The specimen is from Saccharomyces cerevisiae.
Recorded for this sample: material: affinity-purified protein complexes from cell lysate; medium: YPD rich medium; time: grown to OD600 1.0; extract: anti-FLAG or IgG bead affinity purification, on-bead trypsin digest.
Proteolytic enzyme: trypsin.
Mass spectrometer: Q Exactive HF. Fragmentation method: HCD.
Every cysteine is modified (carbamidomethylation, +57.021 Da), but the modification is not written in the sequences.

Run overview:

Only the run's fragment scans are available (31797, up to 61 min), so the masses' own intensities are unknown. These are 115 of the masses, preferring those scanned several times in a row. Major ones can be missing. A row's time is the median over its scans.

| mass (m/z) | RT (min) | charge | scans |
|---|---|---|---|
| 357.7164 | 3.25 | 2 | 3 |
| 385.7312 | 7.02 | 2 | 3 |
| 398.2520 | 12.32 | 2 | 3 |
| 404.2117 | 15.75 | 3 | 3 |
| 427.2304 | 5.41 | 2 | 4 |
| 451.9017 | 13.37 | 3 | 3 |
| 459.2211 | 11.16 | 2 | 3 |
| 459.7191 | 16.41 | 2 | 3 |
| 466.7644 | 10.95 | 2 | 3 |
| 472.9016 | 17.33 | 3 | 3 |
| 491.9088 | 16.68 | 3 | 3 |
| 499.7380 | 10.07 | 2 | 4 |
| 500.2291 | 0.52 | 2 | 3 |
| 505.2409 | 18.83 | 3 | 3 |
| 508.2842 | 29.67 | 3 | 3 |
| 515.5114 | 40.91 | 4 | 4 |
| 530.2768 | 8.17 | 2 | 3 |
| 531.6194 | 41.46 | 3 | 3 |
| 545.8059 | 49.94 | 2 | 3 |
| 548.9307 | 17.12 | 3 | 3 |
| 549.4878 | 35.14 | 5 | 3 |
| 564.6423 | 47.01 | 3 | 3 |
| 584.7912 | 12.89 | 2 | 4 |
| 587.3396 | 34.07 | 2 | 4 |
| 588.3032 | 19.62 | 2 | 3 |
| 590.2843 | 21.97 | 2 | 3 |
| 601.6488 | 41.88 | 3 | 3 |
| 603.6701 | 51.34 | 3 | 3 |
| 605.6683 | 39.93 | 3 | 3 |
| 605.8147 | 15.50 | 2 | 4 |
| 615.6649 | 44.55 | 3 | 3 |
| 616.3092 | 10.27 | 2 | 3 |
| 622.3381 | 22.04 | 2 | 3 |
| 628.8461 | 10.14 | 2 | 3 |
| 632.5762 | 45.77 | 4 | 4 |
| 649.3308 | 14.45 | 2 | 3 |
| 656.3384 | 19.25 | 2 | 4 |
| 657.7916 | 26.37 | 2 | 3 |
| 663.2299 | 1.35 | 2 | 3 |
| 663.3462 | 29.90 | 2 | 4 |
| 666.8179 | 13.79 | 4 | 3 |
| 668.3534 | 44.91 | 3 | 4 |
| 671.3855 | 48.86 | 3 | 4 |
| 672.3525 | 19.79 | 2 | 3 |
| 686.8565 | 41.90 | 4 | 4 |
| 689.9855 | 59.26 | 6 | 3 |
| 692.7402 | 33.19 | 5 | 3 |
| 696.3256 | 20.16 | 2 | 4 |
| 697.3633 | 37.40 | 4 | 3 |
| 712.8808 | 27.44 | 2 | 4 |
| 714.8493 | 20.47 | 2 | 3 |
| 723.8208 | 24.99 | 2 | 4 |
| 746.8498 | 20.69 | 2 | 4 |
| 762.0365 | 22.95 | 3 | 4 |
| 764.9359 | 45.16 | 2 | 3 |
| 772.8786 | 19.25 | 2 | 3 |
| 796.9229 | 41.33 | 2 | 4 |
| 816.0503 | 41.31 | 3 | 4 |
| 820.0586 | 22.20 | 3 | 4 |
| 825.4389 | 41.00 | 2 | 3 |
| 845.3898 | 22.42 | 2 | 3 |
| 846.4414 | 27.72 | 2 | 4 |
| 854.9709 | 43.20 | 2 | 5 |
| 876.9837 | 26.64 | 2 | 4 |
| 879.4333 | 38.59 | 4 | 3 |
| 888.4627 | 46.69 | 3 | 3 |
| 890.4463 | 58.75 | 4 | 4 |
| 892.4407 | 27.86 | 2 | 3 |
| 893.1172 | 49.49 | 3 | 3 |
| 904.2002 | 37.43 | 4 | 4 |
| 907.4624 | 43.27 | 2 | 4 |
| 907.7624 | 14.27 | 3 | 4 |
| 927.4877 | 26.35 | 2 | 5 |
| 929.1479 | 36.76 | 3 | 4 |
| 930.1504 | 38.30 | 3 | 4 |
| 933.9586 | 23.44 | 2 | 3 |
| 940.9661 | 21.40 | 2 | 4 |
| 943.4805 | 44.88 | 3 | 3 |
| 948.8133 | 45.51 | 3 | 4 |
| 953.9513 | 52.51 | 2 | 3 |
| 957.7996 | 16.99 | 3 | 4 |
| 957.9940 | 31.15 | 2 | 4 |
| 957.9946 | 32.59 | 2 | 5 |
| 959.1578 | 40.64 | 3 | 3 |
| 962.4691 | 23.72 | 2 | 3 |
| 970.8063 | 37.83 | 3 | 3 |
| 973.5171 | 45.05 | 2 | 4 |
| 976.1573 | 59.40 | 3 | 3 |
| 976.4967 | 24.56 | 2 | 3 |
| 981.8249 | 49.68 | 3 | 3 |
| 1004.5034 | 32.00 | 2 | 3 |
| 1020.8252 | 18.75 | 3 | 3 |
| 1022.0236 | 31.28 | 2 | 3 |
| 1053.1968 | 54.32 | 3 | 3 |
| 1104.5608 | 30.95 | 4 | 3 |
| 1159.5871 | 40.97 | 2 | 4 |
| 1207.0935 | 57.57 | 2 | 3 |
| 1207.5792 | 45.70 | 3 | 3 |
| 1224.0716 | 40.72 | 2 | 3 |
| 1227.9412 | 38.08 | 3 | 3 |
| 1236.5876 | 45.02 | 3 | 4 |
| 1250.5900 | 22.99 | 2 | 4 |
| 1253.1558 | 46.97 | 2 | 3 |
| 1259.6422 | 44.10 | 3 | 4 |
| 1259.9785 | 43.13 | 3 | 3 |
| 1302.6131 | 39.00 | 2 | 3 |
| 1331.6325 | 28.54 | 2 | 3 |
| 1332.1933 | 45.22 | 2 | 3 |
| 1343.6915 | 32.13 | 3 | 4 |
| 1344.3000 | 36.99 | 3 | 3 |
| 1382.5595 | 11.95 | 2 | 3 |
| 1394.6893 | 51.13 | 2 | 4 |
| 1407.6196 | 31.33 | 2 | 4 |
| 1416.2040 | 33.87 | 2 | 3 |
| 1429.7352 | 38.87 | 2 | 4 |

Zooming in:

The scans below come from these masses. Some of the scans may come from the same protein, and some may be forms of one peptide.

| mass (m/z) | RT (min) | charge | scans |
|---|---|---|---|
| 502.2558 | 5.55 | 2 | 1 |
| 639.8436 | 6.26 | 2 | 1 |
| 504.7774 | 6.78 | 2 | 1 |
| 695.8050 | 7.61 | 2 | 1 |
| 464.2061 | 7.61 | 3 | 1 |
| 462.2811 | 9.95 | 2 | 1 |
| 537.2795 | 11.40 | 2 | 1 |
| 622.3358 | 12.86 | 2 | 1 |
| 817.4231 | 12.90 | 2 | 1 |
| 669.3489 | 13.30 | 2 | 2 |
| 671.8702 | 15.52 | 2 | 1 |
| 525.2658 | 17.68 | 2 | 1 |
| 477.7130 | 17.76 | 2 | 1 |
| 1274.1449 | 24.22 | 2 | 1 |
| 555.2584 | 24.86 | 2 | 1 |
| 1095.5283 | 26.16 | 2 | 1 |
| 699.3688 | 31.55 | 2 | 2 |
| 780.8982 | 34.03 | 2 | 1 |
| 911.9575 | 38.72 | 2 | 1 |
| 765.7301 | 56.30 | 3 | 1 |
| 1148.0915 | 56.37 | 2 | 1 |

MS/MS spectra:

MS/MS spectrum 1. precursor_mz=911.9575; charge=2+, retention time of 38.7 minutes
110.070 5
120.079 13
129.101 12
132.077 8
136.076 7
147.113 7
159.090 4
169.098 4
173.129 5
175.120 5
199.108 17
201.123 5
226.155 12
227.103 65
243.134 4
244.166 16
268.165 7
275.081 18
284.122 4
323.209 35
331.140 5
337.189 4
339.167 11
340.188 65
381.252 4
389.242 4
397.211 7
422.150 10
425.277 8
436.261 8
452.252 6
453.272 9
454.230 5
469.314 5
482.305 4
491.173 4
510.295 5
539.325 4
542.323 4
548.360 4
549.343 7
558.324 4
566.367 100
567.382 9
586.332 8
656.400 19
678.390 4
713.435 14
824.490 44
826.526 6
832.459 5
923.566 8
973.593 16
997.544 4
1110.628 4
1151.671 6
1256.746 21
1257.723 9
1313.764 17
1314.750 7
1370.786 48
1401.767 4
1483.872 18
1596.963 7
Match: NCFSYDLVPAPAVIEK, firm, 99%
Protein: Cytochrome c oxidase subunit 6, mitochondrial (COX6, P00427)
Peak labels:
824.490  y8+
656.400  y6+
275.081  b2+
120.079  F immonium
422.150  b3+
453.272  y9-H2O++
923.566  y9+
268.165  int(VPA)
1314.750  y12+
147.113  y1+
549.343  int(PAPAVI)
136.076  Y immonium
1151.671  y11+
510.295  int(PAVIE)
1401.767  y13+
337.189  int(PAPA)
542.323  y5-NH3+
491.173  b4-H2O+
381.252  int(LVPA)
389.242  y3+

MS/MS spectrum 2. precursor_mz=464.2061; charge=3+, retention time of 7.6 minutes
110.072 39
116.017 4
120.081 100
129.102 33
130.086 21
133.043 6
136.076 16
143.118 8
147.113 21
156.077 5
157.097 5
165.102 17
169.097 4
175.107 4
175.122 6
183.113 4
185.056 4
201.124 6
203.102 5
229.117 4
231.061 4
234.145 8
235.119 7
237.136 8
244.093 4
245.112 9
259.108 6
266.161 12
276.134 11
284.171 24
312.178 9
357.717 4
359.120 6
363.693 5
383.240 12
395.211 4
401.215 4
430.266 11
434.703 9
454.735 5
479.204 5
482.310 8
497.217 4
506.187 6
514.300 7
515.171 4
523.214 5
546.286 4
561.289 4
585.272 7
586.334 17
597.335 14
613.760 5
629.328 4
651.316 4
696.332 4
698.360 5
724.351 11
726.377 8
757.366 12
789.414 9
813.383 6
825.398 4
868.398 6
Match: FQDDQCDVVHK, firm, 99%
Protein: Eukaryotic translation initiation factor 1A (TIF11, P38912)
Peak labels:
120.081  F immonium
110.072  H immonium
129.102  y1-H2O+
284.171  y2+
130.086  y1-NH3+
147.113  y1+
597.335  y5+
383.240  y3+
266.161  y2-H2O+
757.366  y6+
276.134  b2+
434.703  y7-NH3++
237.136  int(VH)
482.310  y4+
359.120  int(QDD)
506.187  b4+
133.043  C(cam) immonium
259.108  b2-NH3+
868.398  y7-NH3+
244.093  int(QD)
231.061  int(DD)

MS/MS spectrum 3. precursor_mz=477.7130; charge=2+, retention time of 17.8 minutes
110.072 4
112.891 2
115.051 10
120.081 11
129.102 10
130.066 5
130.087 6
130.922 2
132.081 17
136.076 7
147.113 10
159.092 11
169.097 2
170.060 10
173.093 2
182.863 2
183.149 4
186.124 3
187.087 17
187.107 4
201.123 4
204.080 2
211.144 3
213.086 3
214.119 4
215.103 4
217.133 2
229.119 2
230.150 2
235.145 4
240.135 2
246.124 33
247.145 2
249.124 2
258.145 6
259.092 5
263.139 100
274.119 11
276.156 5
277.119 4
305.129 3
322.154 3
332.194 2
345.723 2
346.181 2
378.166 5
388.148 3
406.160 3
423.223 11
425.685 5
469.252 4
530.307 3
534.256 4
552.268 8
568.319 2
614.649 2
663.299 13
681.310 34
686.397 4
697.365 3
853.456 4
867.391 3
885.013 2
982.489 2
Match: SWEEFEK, firm, 99%
Protein: Serine--tRNA ligase, cytoplasmic (SES1, P07284)
Peak labels:
681.310  y5+
246.124  a2+
663.299  y5-H2O+
274.119  b2+
120.081  F immonium
159.092  W immonium
423.223  y3+
147.113  y1+
129.102  y1-H2O+
552.268  y4+
130.087  y1-NH3+
258.145  y2-H2O+
276.156  y2+
425.685  y6-NH3++
534.256  y4-H2O+
867.391  y6+
388.148  int(EEF-H2O)
406.160  int(EEF)

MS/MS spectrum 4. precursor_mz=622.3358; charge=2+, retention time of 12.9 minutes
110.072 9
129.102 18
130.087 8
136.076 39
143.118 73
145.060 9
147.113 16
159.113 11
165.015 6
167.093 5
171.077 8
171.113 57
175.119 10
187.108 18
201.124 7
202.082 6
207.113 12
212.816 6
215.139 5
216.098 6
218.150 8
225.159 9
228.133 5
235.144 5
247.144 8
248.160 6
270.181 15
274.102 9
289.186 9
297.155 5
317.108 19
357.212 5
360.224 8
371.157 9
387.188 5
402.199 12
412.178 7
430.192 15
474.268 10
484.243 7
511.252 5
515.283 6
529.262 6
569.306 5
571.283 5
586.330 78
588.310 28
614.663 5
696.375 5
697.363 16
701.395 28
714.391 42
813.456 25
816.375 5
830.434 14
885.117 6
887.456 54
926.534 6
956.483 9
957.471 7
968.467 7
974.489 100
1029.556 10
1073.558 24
Match: GIVSGELNNAAAK, firm, 99%
Protein: Serine--tRNA ligase, cytoplasmic (SES1, P07284)
Peak labels:
974.489  y10+
143.118  a2+
171.113  b2+
887.456  y9+
588.310  y6+
701.395  y7+
1073.558  y11+
187.108  int(VS)
129.102  y1-H2O+
147.113  y1+
270.181  b3+
830.434  y8+
159.113  int(VS-CO)
474.268  y5+
289.186  y3+
274.102  int(SGE)
145.060  int(SG)
956.483  y10-H2O+
360.224  y4+
130.087  y1-NH3+
218.150  y2+
201.124  y2-NH3+
957.471  y10-NH3+
228.133  int(LN)
387.188  int(SGEL)
571.283  y6-NH3+
357.212  b4+

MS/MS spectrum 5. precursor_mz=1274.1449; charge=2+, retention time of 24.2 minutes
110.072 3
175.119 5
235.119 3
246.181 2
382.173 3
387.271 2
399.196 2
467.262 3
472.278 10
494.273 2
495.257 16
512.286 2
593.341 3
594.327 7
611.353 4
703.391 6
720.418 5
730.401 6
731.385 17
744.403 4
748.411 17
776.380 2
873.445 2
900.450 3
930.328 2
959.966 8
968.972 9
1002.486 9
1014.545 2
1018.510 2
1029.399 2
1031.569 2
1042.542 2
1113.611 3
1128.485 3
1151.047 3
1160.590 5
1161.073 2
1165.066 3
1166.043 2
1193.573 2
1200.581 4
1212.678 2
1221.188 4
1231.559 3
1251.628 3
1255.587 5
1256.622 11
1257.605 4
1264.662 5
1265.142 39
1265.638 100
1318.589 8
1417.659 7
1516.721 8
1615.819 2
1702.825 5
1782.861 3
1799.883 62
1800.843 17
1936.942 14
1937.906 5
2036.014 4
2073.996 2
Match: QVGNIVHPSVVVSNDEENNELVR, firm, 99%
Protein: Serine--tRNA ligase, cytoplasmic (SES1, P07284)
Peak labels:
1265.638  prec-NH3++
1799.883  y16+
1265.142  prec-H2O++
731.385  b7-NH3+
748.411  b7+
495.257  b5-NH3+
1936.942  y17+
968.972  y17++
1002.486  y8+
1516.721  y13+
1318.589  y11+
959.966  y17-H2O++
1417.659  y12+
594.327  b6-NH3+
730.401  b7-H2O+
175.119  y1+
720.418  a7+
1160.590  y21++
1702.825  y15+
611.353  b6+
744.403  y6+
2036.014  y18+
900.450  y16++
110.072  H immonium
382.173  b4-NH3+
1782.861  y16-NH3+
235.119  int(HP)
593.341  b6-H2O+
1113.611  b11-NH3+
1231.559  y10+
873.445  y7+
1212.678  b12-NH3+
512.286  b5+
494.273  b5-H2O+
1031.569  b10+
1018.510  y18++
1014.545  b10-NH3+
399.196  b4+
387.271  y3+

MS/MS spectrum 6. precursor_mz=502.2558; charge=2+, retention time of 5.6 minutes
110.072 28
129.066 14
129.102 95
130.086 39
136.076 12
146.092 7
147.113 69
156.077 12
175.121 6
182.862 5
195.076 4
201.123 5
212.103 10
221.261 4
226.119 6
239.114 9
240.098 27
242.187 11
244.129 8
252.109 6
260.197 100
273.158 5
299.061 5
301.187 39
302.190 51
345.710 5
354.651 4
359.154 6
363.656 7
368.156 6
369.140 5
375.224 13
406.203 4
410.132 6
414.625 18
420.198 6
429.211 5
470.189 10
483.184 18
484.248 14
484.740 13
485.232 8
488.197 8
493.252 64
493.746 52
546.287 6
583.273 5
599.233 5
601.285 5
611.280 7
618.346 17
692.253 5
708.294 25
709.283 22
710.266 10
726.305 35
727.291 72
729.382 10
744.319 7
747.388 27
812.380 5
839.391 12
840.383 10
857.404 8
Match: QQEDKDLK, firm, 99%
Protein: Serine--tRNA ligase, cytoplasmic (SES1, P07284)
Peak labels:
260.197  y2+
129.102  y1-H2O+
727.291  b6-NH3+
147.113  y1+
493.252  prec-H2O++
493.746  prec-NH3++
130.086  y1-NH3+
726.305  b6-H2O+
747.388  y6+
240.098  b2-NH3+
483.184  b4-H2O+
618.346  y5+
375.224  y3+
839.391  b7-H2O+
242.187  y2-H2O+
729.382  y6-H2O+
239.114  b2-H2O+
857.404  b7+
488.197  int(EDKD)
244.129  int(DK)
363.656  b6-H2O++
611.280  b5-H2O+
744.319  b6+
420.198  b7-H2O++
359.154  int(DKD)
368.156  b3-H2O+
369.140  b3-NH3+

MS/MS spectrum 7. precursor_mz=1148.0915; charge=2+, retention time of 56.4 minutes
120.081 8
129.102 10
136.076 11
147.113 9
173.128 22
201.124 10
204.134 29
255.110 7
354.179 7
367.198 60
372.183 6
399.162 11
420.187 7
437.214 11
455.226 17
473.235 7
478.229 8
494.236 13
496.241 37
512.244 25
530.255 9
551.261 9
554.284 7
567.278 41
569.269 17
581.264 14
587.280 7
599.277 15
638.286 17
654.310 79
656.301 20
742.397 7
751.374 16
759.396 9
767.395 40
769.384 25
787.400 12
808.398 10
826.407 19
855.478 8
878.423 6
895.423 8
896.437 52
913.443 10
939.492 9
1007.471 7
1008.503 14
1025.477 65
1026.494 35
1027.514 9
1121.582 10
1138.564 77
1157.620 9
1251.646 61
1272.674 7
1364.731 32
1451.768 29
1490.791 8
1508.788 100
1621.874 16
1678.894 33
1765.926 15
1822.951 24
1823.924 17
Match: SLGGGTGSGLGSLLLEELSAEYGK, firm, 99%
Protein: Tubulin alpha-1 chain (TUB1, P09733)
Peak labels:
1508.788  y14+
654.310  y6+
1138.564  y10+
1025.477  y9+
1251.646  y11+
367.198  y3+
896.437  y8+
567.278  y5+
767.395  y7+
496.241  y4+
1678.894  y16+
1364.731  y12+
204.134  y2+
1451.768  y13+
769.384  b10-H2O+
512.244  b7-H2O+
1822.951  y18+
173.128  a2+
656.301  b9-H2O+
826.407  b11-H2O+
455.226  b6-H2O+
1621.874  y15+
1765.926  y17+
599.277  b8-H2O+
787.400  b10+
136.076  Y immonium
201.124  b2+
129.102  y1-H2O+
913.443  b12-H2O+
147.113  y1+
530.255  b7+
1157.620  b14+
759.396  a10+
478.229  y4-H2O+
1490.791  y14-H2O+
354.179  b5-H2O+
473.235  b6+
1007.471  y9-H2O+
878.423  y8-H2O+

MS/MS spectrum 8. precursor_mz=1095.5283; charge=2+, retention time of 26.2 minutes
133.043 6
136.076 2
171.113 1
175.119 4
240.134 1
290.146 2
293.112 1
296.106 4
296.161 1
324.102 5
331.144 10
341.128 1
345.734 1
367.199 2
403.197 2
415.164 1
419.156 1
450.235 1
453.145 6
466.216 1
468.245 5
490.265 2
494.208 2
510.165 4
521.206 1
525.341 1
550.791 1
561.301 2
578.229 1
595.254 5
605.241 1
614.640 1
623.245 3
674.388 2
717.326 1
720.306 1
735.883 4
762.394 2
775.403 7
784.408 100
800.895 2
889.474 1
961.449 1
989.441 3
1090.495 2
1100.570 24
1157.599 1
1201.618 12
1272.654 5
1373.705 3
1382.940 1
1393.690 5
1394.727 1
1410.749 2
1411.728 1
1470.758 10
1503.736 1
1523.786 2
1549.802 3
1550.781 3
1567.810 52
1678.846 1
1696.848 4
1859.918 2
Match: GICYEPPTATPNSQLATVDR, firm, 99%
Protein: Tubulin alpha-1 chain (TUB1, P09733)
Peak labels:
784.408  y15++
1567.810  y15+
1100.570  y10+
1201.618  y11+
331.144  b3+
1470.758  y14+
775.403  y15-H2O++
453.145  int(CYE)
133.043  C(cam) immonium
1272.654  y12+
468.245  int(PPTAT)
595.254  a5+
324.102  int(CY)
735.883  y14++
175.119  y1+
1696.848  y16+
296.106  int(CY-CO)
1373.705  y13+
1549.802  y15-H2O+
989.441  b9+
1550.781  y15-NH3+
623.245  b5+
561.301  y5+
490.265  y4+
367.199  int(PPTA)
1090.495  b10+
674.388  y6+
290.146  y2+
136.076  Y immonium
1859.918  y17+
494.208  b4+
171.113  b2+
1678.846  y16-H2O+
296.161  int(PPT)
889.474  y8+
293.112  int(YE)
466.216  a4+
720.306  b6+
605.241  b5-H2O+
550.791  y10++
961.449  a9+

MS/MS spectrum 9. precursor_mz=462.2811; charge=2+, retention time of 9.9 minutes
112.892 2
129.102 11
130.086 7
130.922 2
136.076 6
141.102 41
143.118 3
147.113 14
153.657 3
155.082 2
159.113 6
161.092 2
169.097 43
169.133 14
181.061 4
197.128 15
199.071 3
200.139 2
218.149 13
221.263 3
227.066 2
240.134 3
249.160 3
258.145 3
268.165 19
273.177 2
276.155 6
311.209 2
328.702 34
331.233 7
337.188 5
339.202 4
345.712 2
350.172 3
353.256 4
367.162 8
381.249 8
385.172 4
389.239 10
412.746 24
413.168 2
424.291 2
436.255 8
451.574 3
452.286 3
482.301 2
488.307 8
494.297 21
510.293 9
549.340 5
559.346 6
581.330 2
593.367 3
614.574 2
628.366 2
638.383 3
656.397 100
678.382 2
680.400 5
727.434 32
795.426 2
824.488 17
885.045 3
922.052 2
Compared with scan 1, the neutral mass is about 899.35 Da lighter. Recurring here: scan 1's y1+, y3+, y6+ and y8+.
Match: VPAPAVIEK, firm, 99%
Protein: Cytochrome c oxidase subunit 6, mitochondrial (COX6, P00427)
Peak labels:
656.397  y6+
169.097  int(PA)
141.102  int(PA-CO)
328.702  y6++
727.434  y7+
412.746  y8++
268.165  b3+
824.488  y8+
197.128  b2+
147.113  y1+
169.133  a2+
129.102  y1-H2O+
389.239  y3+
510.293  int(PAVIE)
436.255  b5+
381.249  int(PAVI)
488.307  y4+
130.086  y1-NH3+
559.346  y5+
276.155  y2+
549.340  int(PAPAVI)
337.188  int(PAPA)
339.202  int(APAV)
240.134  int(APA)
258.145  y2-H2O+
638.383  y6-H2O+

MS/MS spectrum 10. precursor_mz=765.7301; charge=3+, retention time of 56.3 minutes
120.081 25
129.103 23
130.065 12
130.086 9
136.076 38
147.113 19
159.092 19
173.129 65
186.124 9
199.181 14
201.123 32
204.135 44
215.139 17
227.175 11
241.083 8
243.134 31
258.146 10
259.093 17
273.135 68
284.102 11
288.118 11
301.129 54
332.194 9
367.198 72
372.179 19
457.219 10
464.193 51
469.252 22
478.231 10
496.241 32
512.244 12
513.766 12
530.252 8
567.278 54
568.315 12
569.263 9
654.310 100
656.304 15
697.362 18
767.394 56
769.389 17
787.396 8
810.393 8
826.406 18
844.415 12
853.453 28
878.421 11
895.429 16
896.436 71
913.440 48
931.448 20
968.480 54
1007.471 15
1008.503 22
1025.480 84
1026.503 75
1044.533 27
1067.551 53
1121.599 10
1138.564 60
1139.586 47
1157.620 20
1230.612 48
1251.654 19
Same neutral mass as scan 7, in a different charge state and at about the same time. The peaks in common include scan 7's y4+, y5+, y6+, y7+, y8+, y9+, y10+ and y11+.
Match: SLGGGTGSGLGSLLLEELSAEYGK, firm, 99%
Protein: Tubulin alpha-1 chain (TUB1, P09733)
Peak labels:
654.310  y6+
1025.480  y9+
367.198  y3+
896.436  y8+
173.129  a2+
1138.564  y10+
767.394  y7+
567.278  y5+
913.440  b12-H2O+
204.135  y2+
136.076  Y immonium
496.241  y4+
201.123  b2+
243.134  int(LE)
1044.533  b13+
129.103  y1-H2O+
1157.620  b14+
931.448  b12+
372.179  int(LEE)
1251.654  y11+
147.113  y1+
826.406  b11-H2O+
769.389  b10-H2O+
215.139  int(LE-CO)
259.093  int(EE)
1007.471  y9-H2O+
656.304  b9-H2O+
199.181  int(LL-CO)
512.244  b7-H2O+
844.415  b11+
878.421  y8-H2O+
227.175  int(LL)
288.118  int(SAE)
478.231  y4-H2O+
258.146  b3+
186.124  y2-H2O+
130.086  y1-NH3+
787.396  b10+
241.083  int(EE-H2O)
530.252  b7+

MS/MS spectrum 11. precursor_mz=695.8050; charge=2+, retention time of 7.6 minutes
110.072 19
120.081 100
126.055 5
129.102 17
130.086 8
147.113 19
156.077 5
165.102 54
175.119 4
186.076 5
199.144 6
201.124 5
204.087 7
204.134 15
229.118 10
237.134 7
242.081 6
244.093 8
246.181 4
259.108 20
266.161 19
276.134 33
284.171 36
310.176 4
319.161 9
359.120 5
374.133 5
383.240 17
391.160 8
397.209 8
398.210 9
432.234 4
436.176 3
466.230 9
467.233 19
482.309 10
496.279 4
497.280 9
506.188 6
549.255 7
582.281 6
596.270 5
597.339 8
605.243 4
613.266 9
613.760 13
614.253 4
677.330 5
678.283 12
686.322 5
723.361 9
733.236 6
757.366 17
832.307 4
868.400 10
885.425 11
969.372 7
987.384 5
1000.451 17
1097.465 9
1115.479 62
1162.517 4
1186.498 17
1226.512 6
Same neutral mass as scan 2, in a different charge state and at about the same time. Recurring here: scan 2's b2+, b4+, y1+, y2+, y3+, y4+, y5+ and y6+.
Match: FQDDQCDVVHK, firm, 99%
Protein: Eukaryotic translation initiation factor 1A (TIF11, P38912)
Peak labels:
120.081  F immonium
1115.479  y9+
284.171  y2+
276.134  b2+
259.108  b2-NH3+
110.072  H immonium
147.113  y1+
266.161  y2-H2O+
757.366  y6+
383.240  y3+
1000.451  y8+
129.102  y1-H2O+
885.425  y7+
482.309  y4+
868.400  y7-NH3+
613.266  y10-H2O++
1097.465  y9-H2O+
244.093  int(QD)
597.339  y5+
391.160  b3+
130.086  y1-NH3+
237.134  int(VH)
199.144  int(VV)
506.188  b4+
359.120  int(QDD)
374.133  b3-NH3+

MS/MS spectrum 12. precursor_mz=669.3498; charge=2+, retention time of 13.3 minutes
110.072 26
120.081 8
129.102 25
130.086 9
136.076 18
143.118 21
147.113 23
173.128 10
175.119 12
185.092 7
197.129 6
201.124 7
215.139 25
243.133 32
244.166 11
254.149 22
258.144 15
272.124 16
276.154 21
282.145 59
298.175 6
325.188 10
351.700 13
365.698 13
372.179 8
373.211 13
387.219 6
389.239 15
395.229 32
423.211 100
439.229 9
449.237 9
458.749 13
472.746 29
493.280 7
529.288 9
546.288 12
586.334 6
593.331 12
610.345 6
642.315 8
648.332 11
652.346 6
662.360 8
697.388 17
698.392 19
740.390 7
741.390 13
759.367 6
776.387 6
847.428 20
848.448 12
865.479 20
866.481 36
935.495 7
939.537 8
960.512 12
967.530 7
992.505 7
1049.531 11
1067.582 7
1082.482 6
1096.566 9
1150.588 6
Match: IEETPAPNLPEK, firm, 99%
Protein: Urea amidolyase (DUR1,2, P32528)
Peak labels:
243.133  b2+
129.102  y1-H2O+
215.139  a2+
147.113  y1+
276.154  y2+
865.479  y8+
697.388  y6+
258.144  y2-H2O+
373.211  y3+
848.448  y8-NH3+
325.188  int(PNL)
130.086  y1-NH3+
372.179  b3+
493.280  int(PAPNL)

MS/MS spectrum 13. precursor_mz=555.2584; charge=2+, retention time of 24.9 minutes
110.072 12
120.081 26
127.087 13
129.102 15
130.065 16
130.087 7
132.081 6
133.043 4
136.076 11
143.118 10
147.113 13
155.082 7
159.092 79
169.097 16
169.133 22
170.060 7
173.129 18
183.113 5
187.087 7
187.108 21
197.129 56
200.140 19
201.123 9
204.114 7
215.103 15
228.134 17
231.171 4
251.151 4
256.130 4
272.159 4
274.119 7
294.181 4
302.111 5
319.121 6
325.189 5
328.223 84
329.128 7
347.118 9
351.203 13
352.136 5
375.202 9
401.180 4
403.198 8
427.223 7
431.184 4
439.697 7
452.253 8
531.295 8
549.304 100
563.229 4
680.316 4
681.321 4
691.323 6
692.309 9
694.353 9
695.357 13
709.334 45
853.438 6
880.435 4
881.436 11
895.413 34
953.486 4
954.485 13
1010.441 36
Match: VDWCPTGFK, firm, 99%
Protein: Tubulin alpha-1 chain (TUB1, P09733) (or a close relative)
Peak labels:
549.304  y5+
159.092  W immonium
709.334  y6+
1010.441  y8+
895.413  y7+
120.081  F immonium
187.108  a2+
129.102  y1-H2O+
215.103  b2+
351.203  y3+
147.113  y1+
692.309  y6-NH3+
347.118  int(WC)
403.198  int(PTGF)
452.253  y4+
531.295  y5-H2O+
274.119  int(DW-CO)
130.087  y1-NH3+
439.697  y7-NH3++
319.121  int(WC-CO)
691.323  y6-H2O+
302.111  int(DW)
294.181  y2+
256.130  int(PTG)
401.180  b3+
133.043  C(cam) immonium

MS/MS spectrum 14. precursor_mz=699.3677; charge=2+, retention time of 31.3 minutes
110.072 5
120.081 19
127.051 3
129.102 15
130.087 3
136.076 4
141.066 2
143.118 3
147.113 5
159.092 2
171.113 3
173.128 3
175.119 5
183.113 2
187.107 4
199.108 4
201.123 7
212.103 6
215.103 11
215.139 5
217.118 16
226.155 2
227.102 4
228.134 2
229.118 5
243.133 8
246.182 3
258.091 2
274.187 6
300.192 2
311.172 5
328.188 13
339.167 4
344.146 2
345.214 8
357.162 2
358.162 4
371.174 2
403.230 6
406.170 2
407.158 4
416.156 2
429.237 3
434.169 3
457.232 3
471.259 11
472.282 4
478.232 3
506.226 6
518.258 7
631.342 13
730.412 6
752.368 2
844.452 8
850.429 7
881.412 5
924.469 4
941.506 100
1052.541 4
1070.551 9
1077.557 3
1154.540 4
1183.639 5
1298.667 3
Match: VDLEPNVIDEVR, firm, 99%
Protein: Tubulin alpha-1 chain (TUB1, P09733) (or a close relative)
Peak labels:
941.506  y8+
328.188  b3+
631.342  y5+
471.259  y8++
215.103  b2+
1070.551  y9+
243.133  int(LE)
844.452  y7+
518.258  y4+
201.123  int(DL-CO)
730.412  y6+
274.187  y2+
212.103  int(PN)
403.230  y3+
311.172  int(PNV)
175.119  y1+
215.139  int(LE-CO)
229.118  int(DL)
1183.639  y10+
199.108  int(EP-CO)
187.107  a2+
358.162  int(DLE)
227.102  int(EP)
1052.541  y9-H2O+
1298.667  y11+
429.237  a4+
457.232  b4+
300.192  a3+
344.146  int(DEV)

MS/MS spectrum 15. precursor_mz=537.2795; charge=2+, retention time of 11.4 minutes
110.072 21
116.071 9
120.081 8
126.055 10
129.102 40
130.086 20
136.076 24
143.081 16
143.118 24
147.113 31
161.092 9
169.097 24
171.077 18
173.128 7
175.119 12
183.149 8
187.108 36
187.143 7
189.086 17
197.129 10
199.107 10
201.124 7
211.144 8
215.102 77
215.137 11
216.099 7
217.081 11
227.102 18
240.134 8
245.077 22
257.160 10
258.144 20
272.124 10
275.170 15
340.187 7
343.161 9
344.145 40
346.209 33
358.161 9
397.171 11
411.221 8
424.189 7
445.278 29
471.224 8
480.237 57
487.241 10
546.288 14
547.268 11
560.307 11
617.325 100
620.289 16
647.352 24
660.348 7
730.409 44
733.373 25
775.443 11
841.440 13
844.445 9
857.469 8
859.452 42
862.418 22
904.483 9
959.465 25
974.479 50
Match: VDELGDVAQK, firm, 99%
Protein: Thioredoxin-1 (TRX1, P22217)
Peak labels:
617.325  y6+
215.102  b2+
974.479  y9+
730.409  y7+
859.452  y8+
129.102  y1-H2O+
344.145  b3+
187.108  a2+
346.209  y3+
147.113  y1+
445.278  y4+
245.077  int(DE)
130.086  y1-NH3+
258.144  y2-NH3+
275.170  y2+
841.440  y8-H2O+
217.081  int(DE-CO)
560.307  y5+
257.160  y2-H2O+
272.124  int(GDV)
358.161  int(DEL)
343.161  int(GDVA)

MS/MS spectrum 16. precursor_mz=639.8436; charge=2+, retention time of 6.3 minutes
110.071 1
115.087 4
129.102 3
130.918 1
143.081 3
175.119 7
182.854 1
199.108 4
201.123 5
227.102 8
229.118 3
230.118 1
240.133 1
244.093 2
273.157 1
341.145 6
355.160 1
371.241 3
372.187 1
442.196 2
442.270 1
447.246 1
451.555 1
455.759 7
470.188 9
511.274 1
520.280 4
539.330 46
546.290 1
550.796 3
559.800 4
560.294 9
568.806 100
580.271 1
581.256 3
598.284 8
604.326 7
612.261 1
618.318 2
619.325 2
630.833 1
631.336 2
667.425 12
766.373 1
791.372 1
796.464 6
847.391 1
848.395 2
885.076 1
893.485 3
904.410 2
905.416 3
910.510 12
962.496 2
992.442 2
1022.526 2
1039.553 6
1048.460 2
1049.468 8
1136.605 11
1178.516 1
Match: AAPENEKPAPVR, firm, 99%
Protein: Small ribosomal subunit protein uS19 (RPS15, Q01855)
Peak labels:
568.806  y10++
539.330  y5+
667.425  y6+
910.510  y8+
1136.605  y10+
470.188  int(PENE)
560.294  y10-NH3++
227.102  int(PE)
598.284  int(PENEK)
604.326  y11++
175.119  y1+
455.759  y8++
341.145  int(PEN)
1039.553  y9+
796.464  y7+
199.108  int(PE-CO)
115.087  a2+
520.280  y9++
559.800  y10-H2O++
371.241  y3+
143.081  b2+
893.485  y8-NH3+
1022.526  y9-NH3+
244.093  int(EN)
631.336  prec-NH3++
612.261  b6+
240.133  b3+
447.246  y8-NH3++
511.274  y9-H2O++
372.187  int(NEK)
630.833  prec-H2O++

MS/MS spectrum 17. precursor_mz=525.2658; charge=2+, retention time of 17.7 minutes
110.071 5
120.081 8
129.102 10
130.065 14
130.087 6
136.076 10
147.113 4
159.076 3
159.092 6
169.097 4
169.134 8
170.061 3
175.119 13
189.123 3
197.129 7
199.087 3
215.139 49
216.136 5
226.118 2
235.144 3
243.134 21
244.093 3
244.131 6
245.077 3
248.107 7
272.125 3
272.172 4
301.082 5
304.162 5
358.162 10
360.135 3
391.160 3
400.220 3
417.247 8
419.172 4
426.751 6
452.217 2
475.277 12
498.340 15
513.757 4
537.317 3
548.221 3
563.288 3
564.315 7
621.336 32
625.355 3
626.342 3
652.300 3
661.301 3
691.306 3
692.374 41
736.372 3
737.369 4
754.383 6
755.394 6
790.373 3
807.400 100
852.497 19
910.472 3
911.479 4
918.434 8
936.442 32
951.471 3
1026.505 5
Match: LEDAGFIER, firm, 99%
Protein: SEC14 cytosolic factor (SEC14, P24280)
Peak labels:
807.400  y7+
215.139  a2+
692.374  y6+
936.442  y8+
621.336  y5+
243.134  b2+
175.119  y1+
358.162  b3+
417.247  y3+
918.434  y8-H2O+
120.081  F immonium
564.315  y4+
304.162  y2+
391.160  int(DAGF)
244.093  int(DAG)
245.077  int(ED)
790.373  y7-NH3+
400.220  y3-NH3+

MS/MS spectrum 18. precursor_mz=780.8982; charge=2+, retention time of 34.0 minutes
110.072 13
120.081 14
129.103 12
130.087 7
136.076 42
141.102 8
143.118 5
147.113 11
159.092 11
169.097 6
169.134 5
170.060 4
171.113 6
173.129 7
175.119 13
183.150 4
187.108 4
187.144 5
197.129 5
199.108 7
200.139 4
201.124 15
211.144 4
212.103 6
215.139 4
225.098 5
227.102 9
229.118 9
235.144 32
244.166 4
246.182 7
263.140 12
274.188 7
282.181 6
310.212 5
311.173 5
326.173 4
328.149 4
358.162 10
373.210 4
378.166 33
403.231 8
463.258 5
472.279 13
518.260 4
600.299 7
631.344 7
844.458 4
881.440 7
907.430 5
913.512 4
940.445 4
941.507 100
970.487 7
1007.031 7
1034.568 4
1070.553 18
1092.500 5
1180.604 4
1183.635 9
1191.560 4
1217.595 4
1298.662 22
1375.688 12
Relative to scan 14, the neutral mass is about 163.06 Da heavier. The peaks in common include scan 14's y3+, y4+, y5+, y7+, y8+, y9+, y10+ and y11+. Shifted by that mass: scan 14's b2+ to 378.166 (b3+ here).
Match: YVDLEPNVIDEVR, firm, 99%
Protein: Tubulin alpha-1 chain (TUB1, P09733) (or a close relative)
Peak labels:
941.507  y8+
136.076  Y immonium
378.166  b3+
235.144  a2+
1298.662  y11+
1070.553  y9+
201.124  int(DL-CO)
175.119  y1+
263.140  b2+
358.162  int(DLE)
229.118  int(DL)
227.102  int(EP)
1183.635  y10+
403.231  y3+
631.344  y5+
199.108  int(EP-CO)
274.188  y2+
212.103  int(PN)
311.173  int(PNV)
518.260  y4+
844.458  y7+

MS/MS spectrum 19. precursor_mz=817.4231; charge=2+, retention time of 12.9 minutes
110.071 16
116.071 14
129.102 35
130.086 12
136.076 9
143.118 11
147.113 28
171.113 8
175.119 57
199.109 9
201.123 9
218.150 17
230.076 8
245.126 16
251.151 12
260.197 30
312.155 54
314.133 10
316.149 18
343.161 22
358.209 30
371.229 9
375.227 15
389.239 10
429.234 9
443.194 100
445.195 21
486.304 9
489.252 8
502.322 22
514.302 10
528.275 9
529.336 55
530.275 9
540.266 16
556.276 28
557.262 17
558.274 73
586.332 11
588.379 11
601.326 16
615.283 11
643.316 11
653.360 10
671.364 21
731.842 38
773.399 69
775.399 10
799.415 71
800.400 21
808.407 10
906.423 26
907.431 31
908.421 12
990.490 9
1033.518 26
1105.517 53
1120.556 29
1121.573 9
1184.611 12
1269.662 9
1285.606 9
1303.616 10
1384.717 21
Match: KGTNISPEYDPTLAK, firm, 99%
Protein: Urea amidolyase (DUR1,2, P32528)
Peak labels:
529.336  y5+
1105.517  b10+
129.102  y1-H2O+
1120.556  y10+
147.113  y1+
1033.518  y9+
218.150  y2+
601.326  b6+
130.086  y1-NH3+
514.302  b5+
314.133  int(SPE)
1303.616  b12+
201.123  y2-NH3+
1285.606  b12-H2O+
990.490  b9+
136.076  Y immonium
486.304  a5+

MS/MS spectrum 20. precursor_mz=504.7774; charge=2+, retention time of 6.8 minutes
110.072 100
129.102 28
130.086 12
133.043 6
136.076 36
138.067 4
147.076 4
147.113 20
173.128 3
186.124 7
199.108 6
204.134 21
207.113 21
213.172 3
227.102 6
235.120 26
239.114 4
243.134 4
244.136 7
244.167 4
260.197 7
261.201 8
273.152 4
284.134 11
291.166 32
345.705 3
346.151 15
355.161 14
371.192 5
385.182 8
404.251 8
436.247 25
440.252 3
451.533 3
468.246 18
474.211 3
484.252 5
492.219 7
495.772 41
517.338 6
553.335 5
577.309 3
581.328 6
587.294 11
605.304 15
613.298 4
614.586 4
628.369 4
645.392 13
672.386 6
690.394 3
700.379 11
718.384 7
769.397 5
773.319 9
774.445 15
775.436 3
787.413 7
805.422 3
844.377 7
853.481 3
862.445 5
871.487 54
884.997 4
Match: HPEQLISGK, firm, 99%
Protein: Tubulin alpha-1 chain (TUB1, P09733)
Peak labels:
110.072  H immonium
871.487  y8+
495.772  prec-H2O++
291.166  y3+
129.102  y1-H2O+
235.120  b2+
436.247  y8++
204.134  y2+
147.113  y1+
468.246  int(PEQL)
774.445  y7+
605.304  b5+
346.151  b3-H2O+
355.161  int(PEQ)
645.392  y6+
130.086  y1-NH3+
700.379  b6-H2O+
587.294  b5-H2O+
404.251  y4+
186.124  y2-H2O+
787.413  b7-H2O+
492.219  b4+
718.384  b6+
581.328  int(PEQLI)
517.338  y5+
227.102  int(PE)
199.108  int(PE-CO)
371.192  int(EQL)
862.445  b8+
628.369  y6-NH3+
273.152  y3-H2O+
474.211  b4-H2O+
690.394  a6+
577.309  a5+
805.422  b7+
853.481  y8-H2O+

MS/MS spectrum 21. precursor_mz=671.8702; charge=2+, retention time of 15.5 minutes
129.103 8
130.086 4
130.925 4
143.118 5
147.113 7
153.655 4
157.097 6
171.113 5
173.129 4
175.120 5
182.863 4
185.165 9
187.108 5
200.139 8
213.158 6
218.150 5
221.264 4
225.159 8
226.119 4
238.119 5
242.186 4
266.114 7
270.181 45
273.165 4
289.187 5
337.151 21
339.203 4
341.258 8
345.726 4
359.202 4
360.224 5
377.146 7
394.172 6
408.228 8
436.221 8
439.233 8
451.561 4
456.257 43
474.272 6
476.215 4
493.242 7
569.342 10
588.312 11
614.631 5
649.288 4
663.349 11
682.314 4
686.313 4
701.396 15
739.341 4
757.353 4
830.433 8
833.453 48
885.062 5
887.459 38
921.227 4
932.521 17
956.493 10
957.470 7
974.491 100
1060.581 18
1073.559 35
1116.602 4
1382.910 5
Relative to scan 4, this peptide measures about 99.07 Da heavier. Shared peaks include that scan's y4+, y5+, y6+, y7+, y8+, y9+, y10+ and y11+. Shifted by that mass: that scan's b2+ to 270.181 (b3+ here).
Match: VGIVSGELNNAAAK, firm, 99%
Protein: Serine--tRNA ligase, cytoplasmic (SES1, P07284)
Peak labels:
974.491  y10+
270.181  b3+
887.459  y9+
1073.559  y11+
701.396  y7+
588.312  y6+
185.165  int(IV-CO)
200.139  y2-H2O+
129.103  a2+
830.433  y8+
957.470  y10-NH3+
147.113  y1+
474.272  y5+
213.158  int(IV)
157.097  b2+
289.187  y3+
360.224  y4+
187.108  int(VS)
171.113  int(GI)
218.150  y2+
143.118  int(GI-CO)
242.186  a3+
130.086  y1-NH3+

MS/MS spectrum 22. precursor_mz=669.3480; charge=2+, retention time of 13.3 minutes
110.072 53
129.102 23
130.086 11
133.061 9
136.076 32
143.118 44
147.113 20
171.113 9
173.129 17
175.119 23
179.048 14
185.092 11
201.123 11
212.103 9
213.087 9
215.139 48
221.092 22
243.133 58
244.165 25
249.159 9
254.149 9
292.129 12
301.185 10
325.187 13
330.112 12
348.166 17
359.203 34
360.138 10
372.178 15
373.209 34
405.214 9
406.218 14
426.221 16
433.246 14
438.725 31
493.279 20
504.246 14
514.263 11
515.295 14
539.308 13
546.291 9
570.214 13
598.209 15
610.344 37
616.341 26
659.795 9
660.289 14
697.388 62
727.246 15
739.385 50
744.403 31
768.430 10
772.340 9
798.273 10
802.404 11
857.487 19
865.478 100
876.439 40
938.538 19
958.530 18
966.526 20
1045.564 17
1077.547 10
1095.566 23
The same precursor as scan 12 and at about the same time. The peaks in common include scan 12's b2+, b3+, y1+, y3+, y6+ and y8+.
Match: IEETPAPNLPEK, firm, 99%
Protein: Urea amidolyase (DUR1,2, P32528)
Peak labels:
865.478  y8+
697.388  y6+
243.133  b2+
215.139  a2+
373.209  y3+
129.102  y1-H2O+
1095.566  y10+
147.113  y1+
966.526  y9+
493.279  int(PAPNL)
372.178  b3+
433.246  y8++
325.187  int(PNL)
130.086  y1-NH3+
768.430  y7+
1077.547  y10-H2O+
360.138  int(EET)

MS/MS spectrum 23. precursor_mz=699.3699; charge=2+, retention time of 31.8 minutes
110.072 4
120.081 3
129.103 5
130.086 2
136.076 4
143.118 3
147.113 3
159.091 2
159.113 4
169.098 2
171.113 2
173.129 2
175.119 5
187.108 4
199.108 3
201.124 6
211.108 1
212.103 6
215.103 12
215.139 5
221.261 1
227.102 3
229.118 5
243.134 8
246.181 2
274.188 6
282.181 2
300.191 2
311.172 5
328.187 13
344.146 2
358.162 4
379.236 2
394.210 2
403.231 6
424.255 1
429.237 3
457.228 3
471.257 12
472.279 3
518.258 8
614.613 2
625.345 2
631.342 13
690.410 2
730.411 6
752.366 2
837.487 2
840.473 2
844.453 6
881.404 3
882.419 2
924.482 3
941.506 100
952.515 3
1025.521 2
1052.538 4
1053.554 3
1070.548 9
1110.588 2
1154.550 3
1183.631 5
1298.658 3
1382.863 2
The same precursor as scan 14. The peaks in common include scan 14's y5+, y6+, y7+, y8+, y8++, y9+, y10+ and y11+.
Match: VDLEPNVIDEVR, firm, 99%
Protein: Tubulin alpha-1 chain (TUB1, P09733) (or a close relative)
Peak labels:
941.506  y8+
328.187  b3+
631.342  y5+
471.257  y8++
215.103  b2+
1070.548  y9+
243.134  int(LE)
518.258  y4+
844.453  y7+
201.124  int(DL-CO)
730.411  y6+
212.103  int(PN)
274.188  y2+
403.231  y3+
175.119  y1+
229.118  int(DL)
215.139  int(LE-CO)
311.172  int(PNV)
1183.631  y10+
358.162  int(DLE)
1052.538  y9-H2O+
187.108  a2+
457.228  b4+
227.102  int(EP)
199.108  int(EP-CO)
1298.658  y11+
924.482  y8-NH3+
429.237  a4+
300.191  a3+
344.146  int(DEV)
424.255  int(PNVI)

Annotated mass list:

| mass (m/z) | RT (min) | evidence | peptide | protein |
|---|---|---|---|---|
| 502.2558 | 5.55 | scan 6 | QQEDKDLK | SES1 |
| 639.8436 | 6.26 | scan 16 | AAPENEKPAPVR | RPS15 |
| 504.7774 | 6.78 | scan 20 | HPEQLISGK | TUB1 |
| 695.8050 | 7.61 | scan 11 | FQDDQCDVVHK | TIF11 |
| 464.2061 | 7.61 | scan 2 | FQDDQCDVVHK | TIF11 |
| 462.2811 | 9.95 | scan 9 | VPAPAVIEK | COX6 |
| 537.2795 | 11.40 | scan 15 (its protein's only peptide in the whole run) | VDELGDVAQK | TRX1 (rests on one peptide) |
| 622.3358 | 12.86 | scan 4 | GIVSGELNNAAAK | SES1 |
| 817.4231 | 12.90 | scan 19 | KGTNISPEYDPTLAK | DUR1,2 |
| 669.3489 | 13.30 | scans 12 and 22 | IEETPAPNLPEK | DUR1,2 |
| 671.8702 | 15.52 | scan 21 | VGIVSGELNNAAAK | SES1 |
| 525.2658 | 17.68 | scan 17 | LEDAGFIER | SEC14 |
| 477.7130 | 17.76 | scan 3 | SWEEFEK | SES1 |
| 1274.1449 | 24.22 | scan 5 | QVGNIVHPSVVVSNDEENNELVR | SES1 |
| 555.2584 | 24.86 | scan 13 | VDWCPTGFK | TUB1 (or a close relative) |
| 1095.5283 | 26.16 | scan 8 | GICYEPPTATPNSQLATVDR | TUB1 |
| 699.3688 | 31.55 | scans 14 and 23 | VDLEPNVIDEVR | TUB1 (or a close relative) |
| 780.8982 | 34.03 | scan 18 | YVDLEPNVIDEVR | TUB1 (or a close relative) |
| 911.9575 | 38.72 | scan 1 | NCFSYDLVPAPAVIEK | COX6 |
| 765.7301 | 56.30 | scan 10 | SLGGGTGSGLGSLLLEELSAEYGK | TUB1 |
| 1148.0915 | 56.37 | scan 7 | SLGGGTGSGLGSLLLEELSAEYGK | TUB1 |

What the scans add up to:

- Scans 1 and 9: 2 peptides of Cytochrome c oxidase subunit 6, mitochondrial (COX6, P00427). These scans cover residues 75-90 of its 148 residues.
- Scans 3, 4, 5, 6 and 21: 5 peptides of Serine--tRNA ligase, cytoplasmic (SES1, P07284). These scans cover residues 95-102, 107-129, 312-318 and 337-350 of its 462 residues.
- Scans 7, 8, 10, 13, 14, 18, 20 and 23: 6 peptides of Tubulin alpha-1 chain (TUB1, P09733). These scans cover residues 68-80, 89-97, 141-164, 345-353 and 355-374 of its 447 residues. 3 of the peptides could also come from a close relative.
- Scans 12, 19 and 22: 2 peptides of Urea amidolyase (DUR1,2, P32528). These scans cover residues 869-880 and 1003-1017 of its 1835 residues.